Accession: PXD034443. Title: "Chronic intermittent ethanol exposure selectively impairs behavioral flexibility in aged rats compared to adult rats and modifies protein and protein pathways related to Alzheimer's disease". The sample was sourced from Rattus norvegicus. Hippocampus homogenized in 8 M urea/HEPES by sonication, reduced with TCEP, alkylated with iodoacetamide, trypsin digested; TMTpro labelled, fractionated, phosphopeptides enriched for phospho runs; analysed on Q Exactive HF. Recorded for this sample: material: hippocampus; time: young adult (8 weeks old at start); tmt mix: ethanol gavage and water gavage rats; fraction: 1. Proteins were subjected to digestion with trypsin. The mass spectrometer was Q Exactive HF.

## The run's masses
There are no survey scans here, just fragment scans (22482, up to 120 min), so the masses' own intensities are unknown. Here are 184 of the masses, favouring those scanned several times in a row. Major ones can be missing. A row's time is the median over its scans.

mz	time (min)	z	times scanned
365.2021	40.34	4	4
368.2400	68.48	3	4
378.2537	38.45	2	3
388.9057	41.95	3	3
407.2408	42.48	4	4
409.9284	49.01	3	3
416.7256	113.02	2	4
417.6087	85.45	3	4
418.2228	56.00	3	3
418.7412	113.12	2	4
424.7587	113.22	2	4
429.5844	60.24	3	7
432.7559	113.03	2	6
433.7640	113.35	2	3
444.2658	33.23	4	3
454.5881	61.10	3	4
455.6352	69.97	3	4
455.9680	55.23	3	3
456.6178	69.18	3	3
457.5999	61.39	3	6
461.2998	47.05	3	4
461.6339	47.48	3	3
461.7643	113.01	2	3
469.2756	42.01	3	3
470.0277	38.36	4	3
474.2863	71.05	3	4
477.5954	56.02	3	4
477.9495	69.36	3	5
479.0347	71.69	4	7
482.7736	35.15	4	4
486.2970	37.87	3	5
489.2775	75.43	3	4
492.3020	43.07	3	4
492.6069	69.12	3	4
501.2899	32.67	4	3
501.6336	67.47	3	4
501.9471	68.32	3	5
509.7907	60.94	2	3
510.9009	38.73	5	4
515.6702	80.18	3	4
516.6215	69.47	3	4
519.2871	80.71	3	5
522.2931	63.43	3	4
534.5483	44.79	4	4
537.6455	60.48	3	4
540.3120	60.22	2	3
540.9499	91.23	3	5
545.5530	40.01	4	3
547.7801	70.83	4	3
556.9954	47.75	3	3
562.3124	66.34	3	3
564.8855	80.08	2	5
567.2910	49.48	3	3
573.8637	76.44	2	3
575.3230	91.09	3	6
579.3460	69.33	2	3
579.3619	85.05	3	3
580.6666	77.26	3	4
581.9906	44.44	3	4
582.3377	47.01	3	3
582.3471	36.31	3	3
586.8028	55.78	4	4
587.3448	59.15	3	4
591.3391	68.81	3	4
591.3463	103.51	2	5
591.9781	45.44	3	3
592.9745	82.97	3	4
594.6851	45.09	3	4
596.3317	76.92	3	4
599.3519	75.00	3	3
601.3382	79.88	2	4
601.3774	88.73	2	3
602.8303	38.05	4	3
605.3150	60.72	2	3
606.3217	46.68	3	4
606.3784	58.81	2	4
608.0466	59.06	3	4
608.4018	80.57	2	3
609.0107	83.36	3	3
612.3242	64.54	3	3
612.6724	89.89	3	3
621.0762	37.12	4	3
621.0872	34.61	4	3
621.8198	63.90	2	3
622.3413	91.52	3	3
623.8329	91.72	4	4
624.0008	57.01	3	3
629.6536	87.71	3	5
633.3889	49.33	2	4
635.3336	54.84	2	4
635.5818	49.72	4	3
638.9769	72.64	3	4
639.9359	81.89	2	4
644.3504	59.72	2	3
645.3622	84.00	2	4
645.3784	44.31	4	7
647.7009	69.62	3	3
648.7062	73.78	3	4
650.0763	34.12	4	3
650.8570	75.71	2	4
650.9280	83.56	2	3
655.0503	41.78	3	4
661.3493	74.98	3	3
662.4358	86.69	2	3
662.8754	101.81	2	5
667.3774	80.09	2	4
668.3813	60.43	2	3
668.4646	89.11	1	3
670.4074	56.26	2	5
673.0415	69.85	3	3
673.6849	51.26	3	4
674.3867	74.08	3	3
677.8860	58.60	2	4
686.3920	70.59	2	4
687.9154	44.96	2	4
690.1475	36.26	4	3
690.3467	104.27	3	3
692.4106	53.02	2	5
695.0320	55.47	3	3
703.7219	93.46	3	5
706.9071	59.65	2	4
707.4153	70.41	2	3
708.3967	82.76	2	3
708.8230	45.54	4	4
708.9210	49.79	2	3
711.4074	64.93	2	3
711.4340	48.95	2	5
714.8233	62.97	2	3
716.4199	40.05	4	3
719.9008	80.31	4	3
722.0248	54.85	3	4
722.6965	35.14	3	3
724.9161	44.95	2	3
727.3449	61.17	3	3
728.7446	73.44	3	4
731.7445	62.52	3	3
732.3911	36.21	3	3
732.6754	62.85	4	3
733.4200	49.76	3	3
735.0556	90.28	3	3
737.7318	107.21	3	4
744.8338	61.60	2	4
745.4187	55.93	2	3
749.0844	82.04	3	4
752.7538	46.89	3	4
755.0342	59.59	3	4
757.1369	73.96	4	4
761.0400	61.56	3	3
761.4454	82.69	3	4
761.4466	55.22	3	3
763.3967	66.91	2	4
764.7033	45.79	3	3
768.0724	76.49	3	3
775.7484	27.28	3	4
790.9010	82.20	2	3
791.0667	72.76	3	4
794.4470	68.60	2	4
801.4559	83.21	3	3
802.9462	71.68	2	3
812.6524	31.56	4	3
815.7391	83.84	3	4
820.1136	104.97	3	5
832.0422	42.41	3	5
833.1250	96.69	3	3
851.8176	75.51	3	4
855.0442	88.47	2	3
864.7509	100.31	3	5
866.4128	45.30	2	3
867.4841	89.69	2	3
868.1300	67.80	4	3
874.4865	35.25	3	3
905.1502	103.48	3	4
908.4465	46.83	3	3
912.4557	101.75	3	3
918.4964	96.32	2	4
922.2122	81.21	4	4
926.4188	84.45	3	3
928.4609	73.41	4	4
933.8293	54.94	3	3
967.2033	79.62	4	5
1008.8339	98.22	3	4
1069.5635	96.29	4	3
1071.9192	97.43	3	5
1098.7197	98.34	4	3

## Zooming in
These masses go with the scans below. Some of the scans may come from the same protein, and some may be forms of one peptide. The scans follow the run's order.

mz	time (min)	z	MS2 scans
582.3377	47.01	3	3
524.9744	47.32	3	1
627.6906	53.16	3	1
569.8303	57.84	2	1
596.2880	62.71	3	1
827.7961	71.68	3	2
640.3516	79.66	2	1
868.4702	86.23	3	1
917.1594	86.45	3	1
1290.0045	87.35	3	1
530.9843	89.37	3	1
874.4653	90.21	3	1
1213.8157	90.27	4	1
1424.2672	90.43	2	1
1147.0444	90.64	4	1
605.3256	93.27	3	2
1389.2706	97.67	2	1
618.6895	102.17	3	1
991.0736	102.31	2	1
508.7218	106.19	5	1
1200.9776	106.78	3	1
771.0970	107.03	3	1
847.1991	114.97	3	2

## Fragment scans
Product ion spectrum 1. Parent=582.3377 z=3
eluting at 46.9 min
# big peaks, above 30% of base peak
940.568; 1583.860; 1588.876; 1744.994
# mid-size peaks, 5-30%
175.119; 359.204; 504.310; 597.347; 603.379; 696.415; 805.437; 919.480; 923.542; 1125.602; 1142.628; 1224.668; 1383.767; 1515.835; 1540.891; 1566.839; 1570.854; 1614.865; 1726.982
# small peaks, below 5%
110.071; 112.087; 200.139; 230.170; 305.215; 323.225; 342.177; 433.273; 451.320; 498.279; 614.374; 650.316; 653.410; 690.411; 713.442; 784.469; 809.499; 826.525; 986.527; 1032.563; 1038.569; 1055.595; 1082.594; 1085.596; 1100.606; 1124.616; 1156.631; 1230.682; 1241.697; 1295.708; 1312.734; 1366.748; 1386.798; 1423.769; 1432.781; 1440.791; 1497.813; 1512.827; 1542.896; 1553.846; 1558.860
Top hit: (+304.21)-GAAVSN(+0.98)NIVVRPSR (near certain)
Ions assigned:
imm. R-NH3	112.087
y1	175.119
whole tag	305.215
y3-NH3	342.177
y3	359.204
b2	433.273
y4-NH3	498.279
b3	504.310
y5-NH3	597.347
b4	603.379
y5	614.374
b5	690.411
y6-NH3	696.415
y6	713.442
b6	805.437
y7-NH3	809.499
y7	826.525
b7	919.480
y8-NH3	923.542
y8	940.568
b8	1032.563
y9-NH3	1038.569
y9	1055.595
y10-H2O	1124.616
y10-NH3	1125.602
y10	1142.628
y11-NH3	1224.668
y11	1241.697
y12-NH3	1295.708
y12	1312.734
y13-NH3	1366.748
y13	1383.767
b11	1386.798
p	1744.994

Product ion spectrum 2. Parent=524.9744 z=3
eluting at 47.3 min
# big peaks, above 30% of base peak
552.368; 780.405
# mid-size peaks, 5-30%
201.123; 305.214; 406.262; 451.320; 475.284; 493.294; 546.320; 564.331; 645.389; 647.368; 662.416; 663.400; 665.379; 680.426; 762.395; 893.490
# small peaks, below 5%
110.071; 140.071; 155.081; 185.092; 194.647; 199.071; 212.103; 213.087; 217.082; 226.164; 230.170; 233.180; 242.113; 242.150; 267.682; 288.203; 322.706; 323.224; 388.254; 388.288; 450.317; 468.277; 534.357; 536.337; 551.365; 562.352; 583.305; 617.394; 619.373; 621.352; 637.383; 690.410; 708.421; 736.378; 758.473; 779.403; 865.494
Top hit: (+304.21)-TSATDLQTK(+304.21) (near certain)
Ions assigned:
internal-TD-H2O	199.071
internal-TD	217.082
y1^2	226.164
internal-LQ	242.150
y2-H2O^2	267.682
whole tag	305.214
y4-H2O^2	388.254
b1	406.262
y1	451.320
b2-H2O	475.284
b2	493.294
y2-H2O	534.357
a3	536.337
b3-H2O	546.320
y2	552.368
b3	564.331
a4	637.383
b4-H2O	647.368
y3-H2O	662.416
y3-NH3	663.400
b4	665.379
y3	680.426
b5-H2O	762.395
b5	780.405
a6	865.494
b6	893.490

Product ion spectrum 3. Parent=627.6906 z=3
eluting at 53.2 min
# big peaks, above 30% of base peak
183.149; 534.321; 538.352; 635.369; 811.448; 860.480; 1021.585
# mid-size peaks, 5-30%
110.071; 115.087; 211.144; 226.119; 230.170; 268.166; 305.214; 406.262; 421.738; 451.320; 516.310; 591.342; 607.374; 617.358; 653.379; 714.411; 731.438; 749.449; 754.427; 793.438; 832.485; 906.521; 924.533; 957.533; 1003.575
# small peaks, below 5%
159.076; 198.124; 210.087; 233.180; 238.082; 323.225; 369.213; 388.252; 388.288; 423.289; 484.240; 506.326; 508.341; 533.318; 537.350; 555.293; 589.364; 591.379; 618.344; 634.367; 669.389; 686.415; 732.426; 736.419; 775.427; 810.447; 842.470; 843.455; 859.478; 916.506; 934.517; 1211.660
Top hit: (+304.21)-TQTPQPLGTDSK(+304.21) (near certain)
Ions assigned:
internal-GT	159.076
internal-PL-CO	183.149
internal-PQ-CO	198.124
internal-PL	211.144
internal-PQ	226.119
internal-PLG	268.166
whole tag	305.214
internal-PLGT	369.213
b1	406.262
y1	451.320
internal-PLGTD	484.240
a2	506.326
b2-H2O	516.310
b2	534.321
y2	538.352
a3	607.374
b3-H2O	617.358
b3-NH3	618.344
b3	635.369
y3	653.379
b4-H2O	714.411
b4	732.426
y4-H2O	736.419
y4	754.427
y5-H2O	793.438
y5	811.448
a5	832.485
b5-H2O	842.470
b5-NH3	843.455
b5	860.480
y6-H2O	906.521
y6	924.533
b6	957.533
y7-H2O	1003.575
y7	1021.585
b9-NH3	1211.660

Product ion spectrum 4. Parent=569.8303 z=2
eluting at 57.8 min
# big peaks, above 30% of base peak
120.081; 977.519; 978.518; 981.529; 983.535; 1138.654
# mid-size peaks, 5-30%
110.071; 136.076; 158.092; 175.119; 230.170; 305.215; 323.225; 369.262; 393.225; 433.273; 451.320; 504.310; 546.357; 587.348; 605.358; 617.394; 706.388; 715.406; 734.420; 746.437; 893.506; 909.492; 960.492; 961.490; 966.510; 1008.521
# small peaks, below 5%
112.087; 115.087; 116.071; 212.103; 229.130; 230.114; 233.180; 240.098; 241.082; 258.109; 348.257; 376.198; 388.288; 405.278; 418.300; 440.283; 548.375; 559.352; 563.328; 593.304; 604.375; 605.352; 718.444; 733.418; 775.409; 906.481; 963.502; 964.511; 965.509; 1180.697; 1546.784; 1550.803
Top hit: (+304.21)-QLAEFAR (near certain)
Ions assigned:
imm. R-NH3	112.087
imm. F	120.081
y1-NH3	158.092
y1	175.119
y2-NH3	229.130
whole tag	305.215
y3-NH3	376.198
y3	393.225
a1	405.278
b1	433.273
b2	546.357
y5	593.304
b3	617.394
y6	706.388
a4	718.444
b4	746.437
b5	893.506
p	1138.654

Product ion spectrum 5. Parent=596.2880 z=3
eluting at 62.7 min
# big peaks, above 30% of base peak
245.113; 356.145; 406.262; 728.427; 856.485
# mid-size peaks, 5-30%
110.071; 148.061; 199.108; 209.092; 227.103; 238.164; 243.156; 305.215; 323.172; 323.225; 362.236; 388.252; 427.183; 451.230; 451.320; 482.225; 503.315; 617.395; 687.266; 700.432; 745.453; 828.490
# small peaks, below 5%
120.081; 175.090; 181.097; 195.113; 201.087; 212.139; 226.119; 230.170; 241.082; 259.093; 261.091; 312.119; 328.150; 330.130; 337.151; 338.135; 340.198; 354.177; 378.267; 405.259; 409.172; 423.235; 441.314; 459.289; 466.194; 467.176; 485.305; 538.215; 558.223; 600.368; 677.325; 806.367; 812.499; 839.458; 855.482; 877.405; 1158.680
Top hit: (+304.21)-TPPQQPEEAMEPE (near certain)
Ions assigned:
y1	148.061
internal-PP	195.113
internal-EA	201.087
internal-PQ	226.119
y2-H2O	227.103
internal-EE-H2O	241.082
y2	245.113
internal-EE	259.093
internal-ME	261.091
whole tag	305.215
internal-EEA-H2O	312.119
internal-PPQ	323.172
internal-EEA	330.130
internal-PQQ	354.177
y3-H2O	356.145
a1	378.267
b1	406.262
internal-PEEA	427.183
internal-PPQQ	451.230
b2-H2O	485.305
b2	503.315
y5-H2O	558.223
b3	600.368
internal-PPQQPE	677.325
y6-H2O	687.266
a4	700.432
b4	728.427
a5	828.490
b5-NH3	839.458
b5	856.485

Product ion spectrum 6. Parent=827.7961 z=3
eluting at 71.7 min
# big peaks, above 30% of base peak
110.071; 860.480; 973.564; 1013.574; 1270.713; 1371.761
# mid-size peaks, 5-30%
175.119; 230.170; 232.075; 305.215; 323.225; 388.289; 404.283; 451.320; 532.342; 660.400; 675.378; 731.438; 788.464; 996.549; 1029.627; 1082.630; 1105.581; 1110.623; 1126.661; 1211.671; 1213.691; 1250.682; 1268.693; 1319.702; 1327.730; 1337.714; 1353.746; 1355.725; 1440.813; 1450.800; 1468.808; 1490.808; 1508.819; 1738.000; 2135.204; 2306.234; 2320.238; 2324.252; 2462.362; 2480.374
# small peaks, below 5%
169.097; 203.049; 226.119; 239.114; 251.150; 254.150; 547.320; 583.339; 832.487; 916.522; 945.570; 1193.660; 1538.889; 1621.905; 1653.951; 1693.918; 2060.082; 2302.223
Top hit: (+304.21)-VQQAELHTGSLPQIQSTALR (near certain)
Ions assigned:
imm. H	110.071
y1	175.119
internal-PQ	226.119
internal-HT	239.114
internal-LH	251.150
whole tag	305.215
b1	404.283
b2	532.342
y5	547.320
b3	660.400
y6	675.378
b4	731.438
y7	788.464
a5	832.487
b5	860.480
y8	916.522
a6	945.570
b6	973.564
y9-NH3	996.549
y9	1013.574
a7	1082.630
b7	1110.623
y10	1126.661
b8-H2O	1193.660
b8	1211.671
y11	1213.691
b9-H2O	1250.682
b9	1268.693
y12	1270.713
a10	1327.730
b10-H2O	1337.714
y13-H2O	1353.746
b10	1355.725
y13	1371.761
a11	1440.813
b11-H2O	1450.800
b11	1468.808
y14-H2O	1490.808
y14	1508.819
y15	1621.905
b13	1693.918
y19-H2O	2060.082

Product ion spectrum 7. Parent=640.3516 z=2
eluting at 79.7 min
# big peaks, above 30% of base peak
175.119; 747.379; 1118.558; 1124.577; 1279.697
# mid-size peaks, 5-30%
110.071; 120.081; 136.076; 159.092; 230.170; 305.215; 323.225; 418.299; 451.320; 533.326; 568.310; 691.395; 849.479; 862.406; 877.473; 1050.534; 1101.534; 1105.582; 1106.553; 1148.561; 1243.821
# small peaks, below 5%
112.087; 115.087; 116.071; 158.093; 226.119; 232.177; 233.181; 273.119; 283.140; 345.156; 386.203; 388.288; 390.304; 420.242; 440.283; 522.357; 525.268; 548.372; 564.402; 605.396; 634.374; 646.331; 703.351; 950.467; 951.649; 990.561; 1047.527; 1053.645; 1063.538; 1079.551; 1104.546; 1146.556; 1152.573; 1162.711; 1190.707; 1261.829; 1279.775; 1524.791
Top hit: (+304.21)-IDTGWLDR (near certain)
Ions assigned:
imm. R-NH3	112.087
y1-NH3	158.093
imm. W	159.092
y1	175.119
y2-NH3	273.119
whole tag	305.215
internal-TGW	345.156
y3-NH3	386.203
a1	390.304
b1	418.299
b2	533.326
b3	634.374
y5	646.331
b4	691.395
y6	747.379
a5	849.479
y7	862.406
b5	877.473
b6	990.561
b7	1105.582
p	1279.697

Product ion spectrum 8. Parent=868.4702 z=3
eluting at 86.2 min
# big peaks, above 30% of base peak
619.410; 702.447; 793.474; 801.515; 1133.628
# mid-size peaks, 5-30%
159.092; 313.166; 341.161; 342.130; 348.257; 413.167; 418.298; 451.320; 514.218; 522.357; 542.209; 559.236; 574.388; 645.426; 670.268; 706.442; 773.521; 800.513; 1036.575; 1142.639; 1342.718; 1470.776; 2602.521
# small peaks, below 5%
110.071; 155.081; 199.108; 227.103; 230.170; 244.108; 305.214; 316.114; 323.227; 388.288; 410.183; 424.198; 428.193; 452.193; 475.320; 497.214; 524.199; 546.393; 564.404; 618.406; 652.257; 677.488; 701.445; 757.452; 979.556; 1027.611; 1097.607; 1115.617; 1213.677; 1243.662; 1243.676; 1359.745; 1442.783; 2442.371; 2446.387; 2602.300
Top hit: (+304.21)-LGVAGVPEDAEQPGWSSPAK(+304.21) (near certain)
Ions assigned:
internal-PG	155.081
imm. W	159.092
internal-PE-CO	199.108
internal-PE	227.103
internal-GW	244.108
whole tag	305.214
internal-EDA	316.114
internal-PGW	341.161
internal-PED	342.130
internal-PEDA	413.167
b1	418.298
internal-PGWS	428.193
y1	451.320
b2	475.320
y2	522.357
internal-PEDAE	542.209
a3	546.393
b3	574.388
y3	619.410
b4	645.426
internal-PEDAEQ	670.268
b5	702.447
y4	706.442
a6	773.521
y5	793.474
b6	801.515
y6	979.556
b8	1027.611
y7	1036.575
y8-H2O	1115.617
y8	1133.628
b9	1142.639
b10	1213.677
y9-H2O	1243.676
b11	1342.718
a12	1442.783
b12	1470.776

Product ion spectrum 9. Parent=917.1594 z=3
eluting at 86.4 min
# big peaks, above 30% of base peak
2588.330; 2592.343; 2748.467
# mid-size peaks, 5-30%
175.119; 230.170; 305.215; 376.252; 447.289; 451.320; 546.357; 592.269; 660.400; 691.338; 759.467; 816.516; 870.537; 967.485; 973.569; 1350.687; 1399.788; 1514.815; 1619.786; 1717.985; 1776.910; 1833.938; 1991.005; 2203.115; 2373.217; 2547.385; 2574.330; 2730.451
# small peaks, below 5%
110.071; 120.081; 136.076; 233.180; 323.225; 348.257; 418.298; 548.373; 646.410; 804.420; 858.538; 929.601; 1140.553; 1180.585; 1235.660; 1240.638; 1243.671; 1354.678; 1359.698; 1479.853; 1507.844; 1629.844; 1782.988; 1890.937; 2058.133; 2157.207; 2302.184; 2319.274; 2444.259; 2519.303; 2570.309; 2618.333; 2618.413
Top hit: (+304.21)-AAVNVVDFDDK(+304.21)YIVSASGDR (near certain)
Ions assigned:
imm. F	120.081
imm. Y	136.076
y1	175.119
whole tag	305.215
a1	348.257
b1	376.252
b2	447.289
b3	546.357
y6	592.269
b4	660.400
y7	691.338
b5	759.467
y8	804.420
b6	858.538
y9	967.485
b7	973.569
b9	1235.660
b10	1350.687
y10	1399.788
y11	1514.815
y12	1629.844
y13	1776.910
b11	1782.988
y15	1991.005

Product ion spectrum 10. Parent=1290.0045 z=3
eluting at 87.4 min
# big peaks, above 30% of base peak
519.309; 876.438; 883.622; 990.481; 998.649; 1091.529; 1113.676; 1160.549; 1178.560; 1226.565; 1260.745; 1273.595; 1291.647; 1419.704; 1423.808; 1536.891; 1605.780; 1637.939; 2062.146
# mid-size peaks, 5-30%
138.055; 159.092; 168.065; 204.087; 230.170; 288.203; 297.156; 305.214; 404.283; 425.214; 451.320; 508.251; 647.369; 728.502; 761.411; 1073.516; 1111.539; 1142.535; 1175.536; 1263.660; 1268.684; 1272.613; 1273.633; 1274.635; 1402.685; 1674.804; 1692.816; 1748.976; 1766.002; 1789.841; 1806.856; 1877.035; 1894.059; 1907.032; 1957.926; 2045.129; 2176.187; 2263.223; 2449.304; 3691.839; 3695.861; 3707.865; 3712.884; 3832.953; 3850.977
Top hit: (+304.21)-VDQNDNTSLQWSNPAQQTLYFDDK(+304.21)K(+304.21) (near certain)
Ions assigned:
imm. W	159.092
internal-PAQ	297.156
whole tag	305.214
b1	404.283
internal-PAQQ	425.214
y1	451.320
b2	519.309
b3	647.369
b4	761.411
b5	876.438
y2	883.622
b6	990.481
y3	998.649
b7-H2O	1073.516
b7	1091.529
y4	1113.676
b8-H2O	1160.549
b8	1178.560
y5	1260.745
b9-H2O	1273.633
b9-H2O M+1	1274.635
b9	1291.647
b10-NH3	1402.685
b10	1419.704
y6	1423.808
y7	1536.891
b11	1605.780
y8	1637.939
b12-H2O	1674.804
b12	1692.816
y9-NH3	1748.976
y9	1766.002
b13-NH3	1789.841
b13	1806.856
y10-NH3	1877.035
y10	1894.059
b15-NH3	1957.926
y12-NH3	2045.129
y12	2062.146
y13	2176.187
y14	2263.223
y15	2449.304

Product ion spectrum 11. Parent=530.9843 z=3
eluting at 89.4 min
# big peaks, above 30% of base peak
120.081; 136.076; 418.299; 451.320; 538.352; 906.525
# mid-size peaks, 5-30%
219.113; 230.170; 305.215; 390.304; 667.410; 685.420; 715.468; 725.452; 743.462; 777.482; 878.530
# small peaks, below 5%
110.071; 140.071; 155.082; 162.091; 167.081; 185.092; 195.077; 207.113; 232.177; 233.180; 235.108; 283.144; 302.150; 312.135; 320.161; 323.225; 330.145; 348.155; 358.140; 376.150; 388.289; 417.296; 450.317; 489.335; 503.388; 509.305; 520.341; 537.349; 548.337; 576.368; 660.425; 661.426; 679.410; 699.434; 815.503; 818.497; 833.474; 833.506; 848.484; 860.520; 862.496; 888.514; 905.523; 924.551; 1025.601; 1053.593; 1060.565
Top hit: (+304.21)-LIET(-18.01)YFSK(+304.21) (very likely)
Ions assigned:
imm. F	120.081
imm. Y	136.076
internal-FS-CO	207.113
internal-FS	235.108
whole tag	305.215
internal-ET(-18.01)Y-H2O	358.140
internal-ET(-18.01)Y	376.150
a1	390.304
b1	418.299
y1	451.320
a2	503.388
y2-H2O	520.341
y2	538.352
b3	660.425
y3-H2O	667.410
y3	685.420
a4	715.468
b4-H2O	725.452
b4	743.462
y4	848.484
a5	878.530
b5-H2O	888.514
b5	906.525
a6	1025.601
b6	1053.593
y6	1060.565

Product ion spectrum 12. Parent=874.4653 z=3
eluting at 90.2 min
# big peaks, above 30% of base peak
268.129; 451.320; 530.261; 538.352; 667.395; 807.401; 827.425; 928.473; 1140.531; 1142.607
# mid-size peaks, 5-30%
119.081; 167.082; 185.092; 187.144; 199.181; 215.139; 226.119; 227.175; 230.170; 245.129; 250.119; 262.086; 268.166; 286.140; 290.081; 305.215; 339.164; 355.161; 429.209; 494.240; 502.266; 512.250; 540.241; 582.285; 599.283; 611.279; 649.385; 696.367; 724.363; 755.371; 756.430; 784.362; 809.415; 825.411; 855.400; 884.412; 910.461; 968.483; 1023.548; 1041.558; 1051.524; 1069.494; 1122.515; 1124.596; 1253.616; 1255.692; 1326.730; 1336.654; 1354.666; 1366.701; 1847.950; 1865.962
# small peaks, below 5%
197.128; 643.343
Top hit: IIPSTPFPQEGQALTLTC(+57.02)ESK(+304.21) (near certain)
Ions assigned:
internal-PS-H2O	167.082
internal-PS	185.092
internal-LT-CO	187.144
internal-LT-H2O	197.128
a2	199.181
internal-LT	215.139
internal-PQ	226.119
b2	227.175
internal-PF	245.129
internal-TC(+57.02)	262.086
internal-PST-H2O	268.129
internal-PST	286.140
internal-C(+57.02)E	290.081
whole tag	305.215
internal-PQE	355.161
y1	451.320
internal-PSTPF	530.261
y2	538.352
internal-PQEGQ	540.241
internal-PFPQE	599.283
internal-PQEGQA	611.279
y3-H2O	649.385
y3	667.395
b7	756.430
y4-H2O	809.415
y4	827.425
y5-H2O	910.461
y5	928.473
y6-H2O	1023.548
y6	1041.558
y7-H2O	1124.596
y7	1142.607
y8	1255.692
y9	1326.730
b13	1366.701
y14-H2O	1847.950
y14	1865.962

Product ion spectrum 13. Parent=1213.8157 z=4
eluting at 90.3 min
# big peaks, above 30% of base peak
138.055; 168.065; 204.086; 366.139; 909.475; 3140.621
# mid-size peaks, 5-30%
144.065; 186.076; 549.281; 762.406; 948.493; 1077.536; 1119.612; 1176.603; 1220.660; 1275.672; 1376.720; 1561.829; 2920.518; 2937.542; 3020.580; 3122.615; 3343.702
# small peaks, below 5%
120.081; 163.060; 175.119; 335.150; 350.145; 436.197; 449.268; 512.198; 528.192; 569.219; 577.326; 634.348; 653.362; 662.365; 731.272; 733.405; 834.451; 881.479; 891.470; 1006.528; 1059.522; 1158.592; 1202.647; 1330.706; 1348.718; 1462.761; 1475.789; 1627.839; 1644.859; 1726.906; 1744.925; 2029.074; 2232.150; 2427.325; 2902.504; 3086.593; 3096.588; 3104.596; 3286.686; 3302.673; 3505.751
Top hit: (+304.21)-GSQGQFPLTQNVTVVEGGTAILTC(+57.02)R, glycosylated (about 1915 Da of glycan, composition uncertain) (very likely)
Ions assigned:
imm. F	120.081
HexNAc fragment	138.055
HexNAc fragment	144.065
HexNAc-2H2O	168.065
y1	175.119
HexNAc-H2O	186.076
HexNAc	204.086
y2	335.150
HexHexNAc	366.139
y3	436.197
b2	449.268
HexHexNAcFuc	512.198
Hex2HexNAc	528.192
y4	549.281
b3	577.326
b4	634.348
internal-PLTQNV	653.362
y5	662.365
y6	733.405
b5	762.406
y7	834.451
a6	881.479
y8	891.470
b6	909.475
y9	948.493
b7	1006.528
y10-H2O	1059.522
y10	1077.536
b8	1119.612
y11-H2O	1158.592
y11	1176.603
b9-H2O	1202.647
b9	1220.660
y12	1275.672
b10-H2O	1330.706
b10	1348.718
y13	1376.720
b11	1462.761
y14	1475.789
b12	1561.829
b13-H2O	1644.859
b14-NH3	1744.925
y19	2029.074
Y0	2937.542
Y1	3140.621
Y1+Fuc	3286.686
Y2	3343.702
Y3	3505.751

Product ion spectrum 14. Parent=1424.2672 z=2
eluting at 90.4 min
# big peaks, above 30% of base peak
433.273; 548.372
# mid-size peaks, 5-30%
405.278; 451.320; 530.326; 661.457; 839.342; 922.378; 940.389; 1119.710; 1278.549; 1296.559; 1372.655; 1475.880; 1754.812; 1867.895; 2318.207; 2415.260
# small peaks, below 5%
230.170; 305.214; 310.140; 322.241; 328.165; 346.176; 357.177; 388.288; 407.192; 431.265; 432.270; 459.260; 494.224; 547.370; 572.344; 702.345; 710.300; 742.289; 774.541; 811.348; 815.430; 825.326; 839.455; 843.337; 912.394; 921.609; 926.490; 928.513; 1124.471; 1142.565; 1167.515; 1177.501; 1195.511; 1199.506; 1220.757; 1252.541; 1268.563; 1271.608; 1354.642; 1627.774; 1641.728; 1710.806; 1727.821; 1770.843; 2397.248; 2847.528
Top hit: (+304.21)-QPPPDSSEETPSATPTFIIPK(+304.21) (near certain)
Ions assigned:
whole tag	305.214
internal-PPD	310.140
internal-PTF-H2O	328.165
internal-PTF	346.176
internal-TPSA	357.177
a1	405.278
internal-PPPD	407.192
b1	433.273
y1	451.320
internal-PTFI	459.260
internal-PPPDS	494.224
b2	530.326
y2	548.372
internal-PTFII	572.344
y3	661.457
y4	774.541
b5	839.455
y5	921.609
b6	926.490
y7	1119.710
b8	1142.565
y8	1220.757
b9	1271.608
b10-H2O	1354.642
b10	1372.655
y11	1475.880
b13	1627.774
b14-H2O	1710.806
y19	2318.207
y20	2415.260
p	2847.528

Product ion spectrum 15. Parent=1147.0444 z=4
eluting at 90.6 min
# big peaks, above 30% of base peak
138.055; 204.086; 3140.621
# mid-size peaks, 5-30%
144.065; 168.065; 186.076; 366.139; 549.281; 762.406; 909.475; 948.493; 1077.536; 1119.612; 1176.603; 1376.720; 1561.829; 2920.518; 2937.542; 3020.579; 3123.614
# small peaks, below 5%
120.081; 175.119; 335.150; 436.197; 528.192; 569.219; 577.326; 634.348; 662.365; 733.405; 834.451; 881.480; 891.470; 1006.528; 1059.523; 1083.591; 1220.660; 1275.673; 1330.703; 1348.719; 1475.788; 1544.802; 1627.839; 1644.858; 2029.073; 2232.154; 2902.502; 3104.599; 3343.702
Top hit: (+304.21)-GSQGQFPLTQNVTVVEGGTAILTC(+57.02)R with an N-glycan of about 1648 Da, composition not settled (very likely)
Ions assigned:
imm. F	120.081
HexNAc fragment	138.055
HexNAc fragment	144.065
HexNAc-2H2O	168.065
y1	175.119
HexNAc-H2O	186.076
HexNAc	204.086
y2	335.150
HexHexNAc	366.139
y3	436.197
Hex2HexNAc	528.192
y4	549.281
b3	577.326
b4	634.348
y5	662.365
y6	733.405
b5	762.406
y7	834.451
a6	881.480
y8	891.470
b6	909.475
y9	948.493
b7	1006.528
y10-H2O	1059.523
y10	1077.536
b8	1119.612
y11	1176.603
b9	1220.660
y12	1275.673
b10-H2O	1330.703
b10	1348.719
y13	1376.720
y14	1475.788
b12-NH3	1544.802
b12	1561.829
b13-H2O	1644.858
y19	2029.073
Y0	2937.542
Y1	3140.621
Y2	3343.702

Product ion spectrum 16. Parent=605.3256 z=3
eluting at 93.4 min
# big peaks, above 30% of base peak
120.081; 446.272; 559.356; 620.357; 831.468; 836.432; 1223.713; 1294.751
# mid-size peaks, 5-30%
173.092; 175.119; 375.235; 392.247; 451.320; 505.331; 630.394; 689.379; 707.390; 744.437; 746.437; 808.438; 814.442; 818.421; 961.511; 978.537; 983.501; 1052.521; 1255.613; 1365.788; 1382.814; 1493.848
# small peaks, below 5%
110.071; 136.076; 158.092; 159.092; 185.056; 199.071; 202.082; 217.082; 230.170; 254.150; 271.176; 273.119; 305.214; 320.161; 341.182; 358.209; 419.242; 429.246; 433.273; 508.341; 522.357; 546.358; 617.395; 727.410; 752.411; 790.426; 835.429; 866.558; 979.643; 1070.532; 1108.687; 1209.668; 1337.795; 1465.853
Top hit: (+304.21)-SIDSEFSNAIASIR (near certain)
Ions assigned:
imm. F	120.081
y1-NH3	158.092
y1	175.119
internal-SE-H2O	199.071
internal-SN	202.082
internal-SE	217.082
y2-NH3	271.176
internal-SNA	273.119
whole tag	305.214
y3-NH3	358.209
y3	375.235
b1	392.247
y4-NH3	429.246
y4	446.272
b2	505.331
y5	559.356
b3	620.357
y6	630.394
b4-H2O	689.379
b4	707.390
y7-NH3	727.410
y7	744.437
a5	808.438
y8-NH3	814.442
b5-H2O	818.421
y8	831.468
b5	836.432
y9-NH3	961.511
y9	978.537
b6	983.501
b7-H2O	1052.521
b7	1070.532
b9	1255.613

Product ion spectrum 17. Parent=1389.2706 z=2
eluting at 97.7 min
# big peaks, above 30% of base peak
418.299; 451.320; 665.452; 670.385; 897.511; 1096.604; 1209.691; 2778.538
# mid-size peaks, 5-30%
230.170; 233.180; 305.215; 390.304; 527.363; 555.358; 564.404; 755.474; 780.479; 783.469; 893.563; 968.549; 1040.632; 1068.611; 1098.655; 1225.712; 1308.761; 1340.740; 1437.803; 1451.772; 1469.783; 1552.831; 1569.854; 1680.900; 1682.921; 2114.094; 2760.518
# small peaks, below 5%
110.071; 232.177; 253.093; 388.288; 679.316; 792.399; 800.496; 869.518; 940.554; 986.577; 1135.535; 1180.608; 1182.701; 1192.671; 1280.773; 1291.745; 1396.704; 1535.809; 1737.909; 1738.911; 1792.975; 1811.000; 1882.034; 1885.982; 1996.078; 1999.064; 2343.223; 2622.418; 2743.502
Top hit: (+304.21)-LHDINAQLVEDQGFLDTLK(+304.21) (near certain)
Ions assigned:
imm. H	110.071
internal-HD	253.093
whole tag	305.215
a1	390.304
b1	418.299
y1	451.320
a2	527.363
b2	555.358
y2	564.404
y3	665.452
b3	670.385
a4	755.474
y4	780.479
b4	783.469
a5	869.518
y5	893.563
b5	897.511
a6	940.554
b6	968.549
y6	1040.632
a7	1068.611
b7	1096.604
b8-NH3	1192.671
b8	1209.691
y8	1225.712
a9	1280.773
b9-NH3	1291.745
b9	1308.761
y9	1340.740
b10	1437.803
y10-H2O	1451.772
y10	1469.783
b11-NH3	1535.809
b11	1552.831
b12	1680.900
b13	1737.909
b13 M+1	1738.911
y13-NH3	1792.975
y18-NH3	2343.223

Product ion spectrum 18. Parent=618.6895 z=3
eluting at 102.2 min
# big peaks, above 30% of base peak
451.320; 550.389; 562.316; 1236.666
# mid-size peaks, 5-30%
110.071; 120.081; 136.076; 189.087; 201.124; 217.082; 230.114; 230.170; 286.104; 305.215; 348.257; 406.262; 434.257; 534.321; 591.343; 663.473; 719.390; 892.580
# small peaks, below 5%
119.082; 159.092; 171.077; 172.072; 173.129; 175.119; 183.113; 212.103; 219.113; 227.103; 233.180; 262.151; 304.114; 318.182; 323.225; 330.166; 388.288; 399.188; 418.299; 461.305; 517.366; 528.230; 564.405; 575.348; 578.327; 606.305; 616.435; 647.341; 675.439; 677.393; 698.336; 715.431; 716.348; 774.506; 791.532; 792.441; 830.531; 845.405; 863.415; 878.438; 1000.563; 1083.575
Top hit: SESLEVAFVTQLVK(+304.21) (near certain)
Ions assigned:
imm. F	120.081
a2	189.087
b2	217.082
b3-H2O	286.104
b3	304.114
whole tag	305.215
internal-VAF	318.182
internal-ESL	330.166
b4-H2O	399.188
y1	451.320
b5-H2O	528.230
y2	550.389
y3	663.473
b7-H2O	698.336
b7	716.348
y4-NH3	774.506
y4	791.532
b8-H2O	845.405
b8	863.415
y5	892.580

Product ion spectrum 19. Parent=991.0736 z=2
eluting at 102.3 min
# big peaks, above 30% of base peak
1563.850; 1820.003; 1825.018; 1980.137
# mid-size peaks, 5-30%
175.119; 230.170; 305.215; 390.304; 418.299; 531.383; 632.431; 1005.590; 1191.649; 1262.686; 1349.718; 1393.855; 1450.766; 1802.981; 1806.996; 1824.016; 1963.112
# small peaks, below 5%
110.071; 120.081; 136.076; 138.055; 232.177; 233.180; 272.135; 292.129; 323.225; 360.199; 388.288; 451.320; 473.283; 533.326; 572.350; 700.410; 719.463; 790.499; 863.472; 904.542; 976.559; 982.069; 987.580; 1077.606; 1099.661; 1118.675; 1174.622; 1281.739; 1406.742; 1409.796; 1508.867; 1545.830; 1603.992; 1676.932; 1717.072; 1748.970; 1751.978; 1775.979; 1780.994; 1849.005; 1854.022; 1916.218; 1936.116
Top hit: (+304.21)-ILTSANTLYQVIANR (near certain)
Ions assigned:
imm. Y	136.076
y1	175.119
y2-NH3	272.135
internal-YQ	292.129
whole tag	305.215
y3	360.199
a1	390.304
b1	418.299
y4	473.283
b2	531.383
y5	572.350
b3	632.431
y6	700.410
b4	719.463
b5	790.499
y7	863.472
b6	904.542
y8	976.559
p-H2O^2	982.069
b7-H2O	987.580
b7	1005.590
y9	1077.606
b8	1118.675
y10-NH3	1174.622
y10	1191.649
y11	1262.686
b9	1281.739
y12	1349.718
b10	1409.796
y13	1450.766
b11	1508.867
y14-H2O	1545.830
y14	1563.850

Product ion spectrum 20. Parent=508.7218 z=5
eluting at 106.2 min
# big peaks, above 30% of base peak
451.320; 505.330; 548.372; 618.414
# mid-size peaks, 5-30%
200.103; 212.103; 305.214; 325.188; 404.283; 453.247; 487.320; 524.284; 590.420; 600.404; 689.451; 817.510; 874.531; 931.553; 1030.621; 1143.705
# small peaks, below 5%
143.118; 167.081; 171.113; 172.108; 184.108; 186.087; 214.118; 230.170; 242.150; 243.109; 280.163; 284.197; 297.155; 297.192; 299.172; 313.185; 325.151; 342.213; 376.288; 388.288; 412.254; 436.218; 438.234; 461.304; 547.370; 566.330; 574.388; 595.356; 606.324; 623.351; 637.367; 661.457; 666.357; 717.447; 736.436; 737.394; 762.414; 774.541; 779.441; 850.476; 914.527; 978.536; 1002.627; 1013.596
Top hit: (+304.21)-VTIAQGGVLPNIQAVLLPK(+304.21) (near certain)
Ions assigned:
internal-AV-CO	143.118
internal-AV	171.113
internal-AQ-CO	172.108
internal-PN-CO	184.108
internal-QG	186.087
internal-AQ	200.103
internal-PN	212.103
internal-GGV	214.118
internal-IQ	242.150
internal-QGG	243.109
internal-AVL	284.197
internal-QAV	299.172
whole tag	305.214
internal-IAQ	313.185
internal-LPN	325.188
a1	376.288
b1	404.283
internal-IQAV	412.254
y1	451.320
internal-PNIQ	453.247
b2-H2O	487.320
b2	505.330
internal-PNIQA	524.284
y2	548.372
a3	590.420
b3-H2O	600.404
b3	618.414
internal-PNIQAV	623.351
y3	661.457
b4	689.451
y4	774.541
b5	817.510
b6	874.531
b7-NH3	914.527
b7	931.553
a8	1002.627
b8-NH3	1013.596
b8	1030.621
b9	1143.705

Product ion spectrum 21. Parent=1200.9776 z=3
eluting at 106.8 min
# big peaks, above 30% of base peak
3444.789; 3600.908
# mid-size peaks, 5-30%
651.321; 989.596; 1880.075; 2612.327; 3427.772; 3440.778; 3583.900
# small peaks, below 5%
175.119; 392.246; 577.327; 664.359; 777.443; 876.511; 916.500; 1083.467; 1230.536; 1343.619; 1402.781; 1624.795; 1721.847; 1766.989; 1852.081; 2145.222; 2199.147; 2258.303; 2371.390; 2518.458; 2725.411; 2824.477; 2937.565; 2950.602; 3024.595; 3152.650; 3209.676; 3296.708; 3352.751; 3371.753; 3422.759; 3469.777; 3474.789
Top hit: (+304.21)-SGQSLVLPC(+57.02)RPPIGLPPAIIFWMDNSFQR (near certain)
Ions assigned:
y1	175.119
b1	392.246
b3	577.327
y5	651.321
b4	664.359
b5	777.443
b6	876.511
b7	989.596
y8	1083.467
y9	1230.536
y10	1343.619
b10	1402.781
y13	1624.795
y14	1721.847
b14	1766.989
a15	1852.081
b15	1880.075
b18	2145.222
y19	2199.147
b19	2258.303
b20	2371.390
b21	2518.458
y22	2612.327
y23	2725.411
y24	2824.477
y25	2937.565
b24	2950.602
y26	3024.595
y27	3152.650
y28	3209.676
p	3600.908

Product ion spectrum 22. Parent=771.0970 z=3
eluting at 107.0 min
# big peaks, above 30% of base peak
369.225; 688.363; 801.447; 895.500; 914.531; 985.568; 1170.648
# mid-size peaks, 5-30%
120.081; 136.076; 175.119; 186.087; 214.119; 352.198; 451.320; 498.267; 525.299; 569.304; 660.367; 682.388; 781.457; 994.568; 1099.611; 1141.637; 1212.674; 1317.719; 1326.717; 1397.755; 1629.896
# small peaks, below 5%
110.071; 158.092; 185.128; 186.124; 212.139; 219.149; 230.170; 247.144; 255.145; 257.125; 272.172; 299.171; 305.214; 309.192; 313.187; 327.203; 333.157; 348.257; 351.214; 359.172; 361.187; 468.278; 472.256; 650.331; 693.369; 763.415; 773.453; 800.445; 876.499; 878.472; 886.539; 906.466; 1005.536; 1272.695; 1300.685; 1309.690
Top hit: (+304.21)-YGYLLANAFVNVLAEPPR (near certain)
Ions assigned:
imm. F	120.081
imm. Y	136.076
y1-NH3	158.092
y1	175.119
internal-LA	185.128
internal-AN	186.087
internal-VN-CO	186.124
internal-VN	214.119
internal-FV-CO	219.149
internal-FV	247.144
y2-NH3	255.145
internal-ANA	257.125
y2	272.172
internal-LAN	299.171
whole tag	305.214
internal-VNV	313.187
internal-NVL	327.203
internal-NAF	333.157
y3-H2O	351.214
y3-NH3	352.198
internal-FVN	361.187
y3	369.225
b1	468.278
y4	498.267
b2	525.299
y5	569.304
a3	660.367
y6	682.388
b3	688.363
a4	773.453
y7	781.457
b4	801.447
y8-NH3	878.472
a5	886.539
y8	895.500
b5	914.531
b6	985.568
y9	994.568
b7	1099.611
y10	1141.637
b8	1170.648
y11	1212.674
b9-NH3	1300.685
y12-NH3	1309.690
b9	1317.719
y12	1326.717
y13	1397.755
b12	1629.896

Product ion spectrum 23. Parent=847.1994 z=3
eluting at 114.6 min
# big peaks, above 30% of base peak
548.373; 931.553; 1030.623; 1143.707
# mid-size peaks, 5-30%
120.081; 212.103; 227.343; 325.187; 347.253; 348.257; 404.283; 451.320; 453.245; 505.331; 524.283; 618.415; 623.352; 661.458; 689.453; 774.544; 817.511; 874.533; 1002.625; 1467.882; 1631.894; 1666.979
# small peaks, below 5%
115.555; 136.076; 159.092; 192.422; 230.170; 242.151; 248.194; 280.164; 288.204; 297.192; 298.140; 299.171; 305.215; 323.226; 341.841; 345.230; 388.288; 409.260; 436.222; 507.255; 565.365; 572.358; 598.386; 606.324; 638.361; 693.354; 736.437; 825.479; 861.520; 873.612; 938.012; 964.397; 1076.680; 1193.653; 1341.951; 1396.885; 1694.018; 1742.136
Same neutral mass as scan 20, in a different charge state, but 8 min later. The peaks in common include that scan's b6, b7, b8, b9, y1, y2, y3 and y4.
Top hit: (+304.21)-VTIAQGGVLPNIQAVLLPK(+304.21) (near certain)
Ions assigned:
internal-PN	212.103
internal-IQ	242.151
internal-QAV	299.171
whole tag	305.215
internal-LPN	325.187
b1	404.283
y1	451.320
internal-PNIQ	453.245
b2	505.331
internal-PNIQA	524.283
y2	548.373
b3	618.415
internal-PNIQAV	623.352
y3	661.458
b4	689.453
y4	774.544
b5	817.511
y5	873.612
b6	874.533
b7	931.553
a8	1002.625
b8	1030.623
b9	1143.707
y10	1396.885
b12	1467.882
b14	1666.979

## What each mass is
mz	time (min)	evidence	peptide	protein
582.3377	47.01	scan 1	(+304.21)-GAAVSN(+0.98)NIVVRPSR	Nrcam
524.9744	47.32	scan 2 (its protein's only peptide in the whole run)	(+304.21)-TSATDLQTK(+304.21)	Bpnt1 (rests on one peptide)
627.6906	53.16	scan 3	(+304.21)-TQTPQPLGTDSK(+304.21)	Mast1
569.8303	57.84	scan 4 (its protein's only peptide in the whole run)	(+304.21)-QLAEFAR	Yy1 (rests on one peptide)
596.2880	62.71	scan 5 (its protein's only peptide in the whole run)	(+304.21)-TPPQQPEEAMEPE	Camkk2 (rests on one peptide)
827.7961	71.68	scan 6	(+304.21)-VQQAELHTGSLPQIQSTALR	Acaca
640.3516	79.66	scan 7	(+304.21)-IDTGWLDR	Acaca
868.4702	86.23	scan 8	(+304.21)-LGVAGVPEDAEQPGWSSPAK(+304.21)	Abl2
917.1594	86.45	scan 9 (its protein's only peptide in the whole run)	(+304.21)-AAVNVVDFDDK(+304.21)YIVSASGDR	Btrc (rests on one peptide)
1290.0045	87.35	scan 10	(+304.21)-VDQNDNTSLQWSNPAQQTLYFDDK(+304.21)K(+304.21)	Cadm2
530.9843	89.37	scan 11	(+304.21)-LIET(-18.01)YFSK(+304.21)	Plp1
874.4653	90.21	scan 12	IIPSTPFPQEGQALTLTC(+57.02)ESK(+304.21)	Cadm2
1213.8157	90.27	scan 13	(+304.21)-GSQGQFPLTQNVTVVEGGTAILTC(+57.02)R, glycosylated (about 1915 Da of glycan, composition uncertain)	Cadm2
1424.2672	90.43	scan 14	(+304.21)-QPPPDSSEETPSATPTFIIPK(+304.21)	Ptpa
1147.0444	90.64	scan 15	(+304.21)-GSQGQFPLTQNVTVVEGGTAILTC(+57.02)R carrying about 1648 Da of N-glycan of unsettled composition	Cadm2
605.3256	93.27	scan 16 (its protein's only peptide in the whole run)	(+304.21)-SIDSEFSNAIASIR	Dner (rests on one peptide)
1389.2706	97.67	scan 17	(+304.21)-LHDINAQLVEDQGFLDTLK(+304.21)	Ap1b1
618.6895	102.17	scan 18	SESLEVAFVTQLVK(+304.21)	Mast1
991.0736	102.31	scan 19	(+304.21)-ILTSANTLYQVIANR	Nrcam
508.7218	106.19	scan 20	(+304.21)-VTIAQGGVLPNIQAVLLPK(+304.21)	Histone H2A type 1-C (P0C169) (or a close relative)
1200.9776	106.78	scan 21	(+304.21)-SGQSLVLPC(+57.02)RPPIGLPPAIIFWMDNSFQR	Nrcam
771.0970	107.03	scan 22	(+304.21)-YGYLLANAFVNVLAEPPR	Nrcam
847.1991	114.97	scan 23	(+304.21)-VTIAQGGVLPNIQAVLLPK(+304.21)	Histone H2A type 1-C (P0C169) (or a close relative)

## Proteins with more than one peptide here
- Scans 1, 19, 21 and 22: 4 peptides of Neuronal cell adhesion molecule (Nrcam, P97686). These scans cover residues 130-143, 159-187 and 438-470 of its 1214 residues.
- Scans 3 and 18: 2 peptides of Microtubule-associated serine/threonine-protein kinase 1 (Mast1, Q810W7). These scans cover residues 263-276 and 1448-1459 of its 1570 residues.
- Scans 6 and 7: 2 peptides of Acetyl-CoA carboxylase 1 (Acaca, P11497). These scans cover residues 607-614 and 825-844 of its 2345 residues.
- Scans 10, 12, 13 and 15: 3 peptides of Cell adhesion molecule 2 (Cadm2, Q1WIM2). These scans cover residues 21-70 and 231-251 of its 435 residues.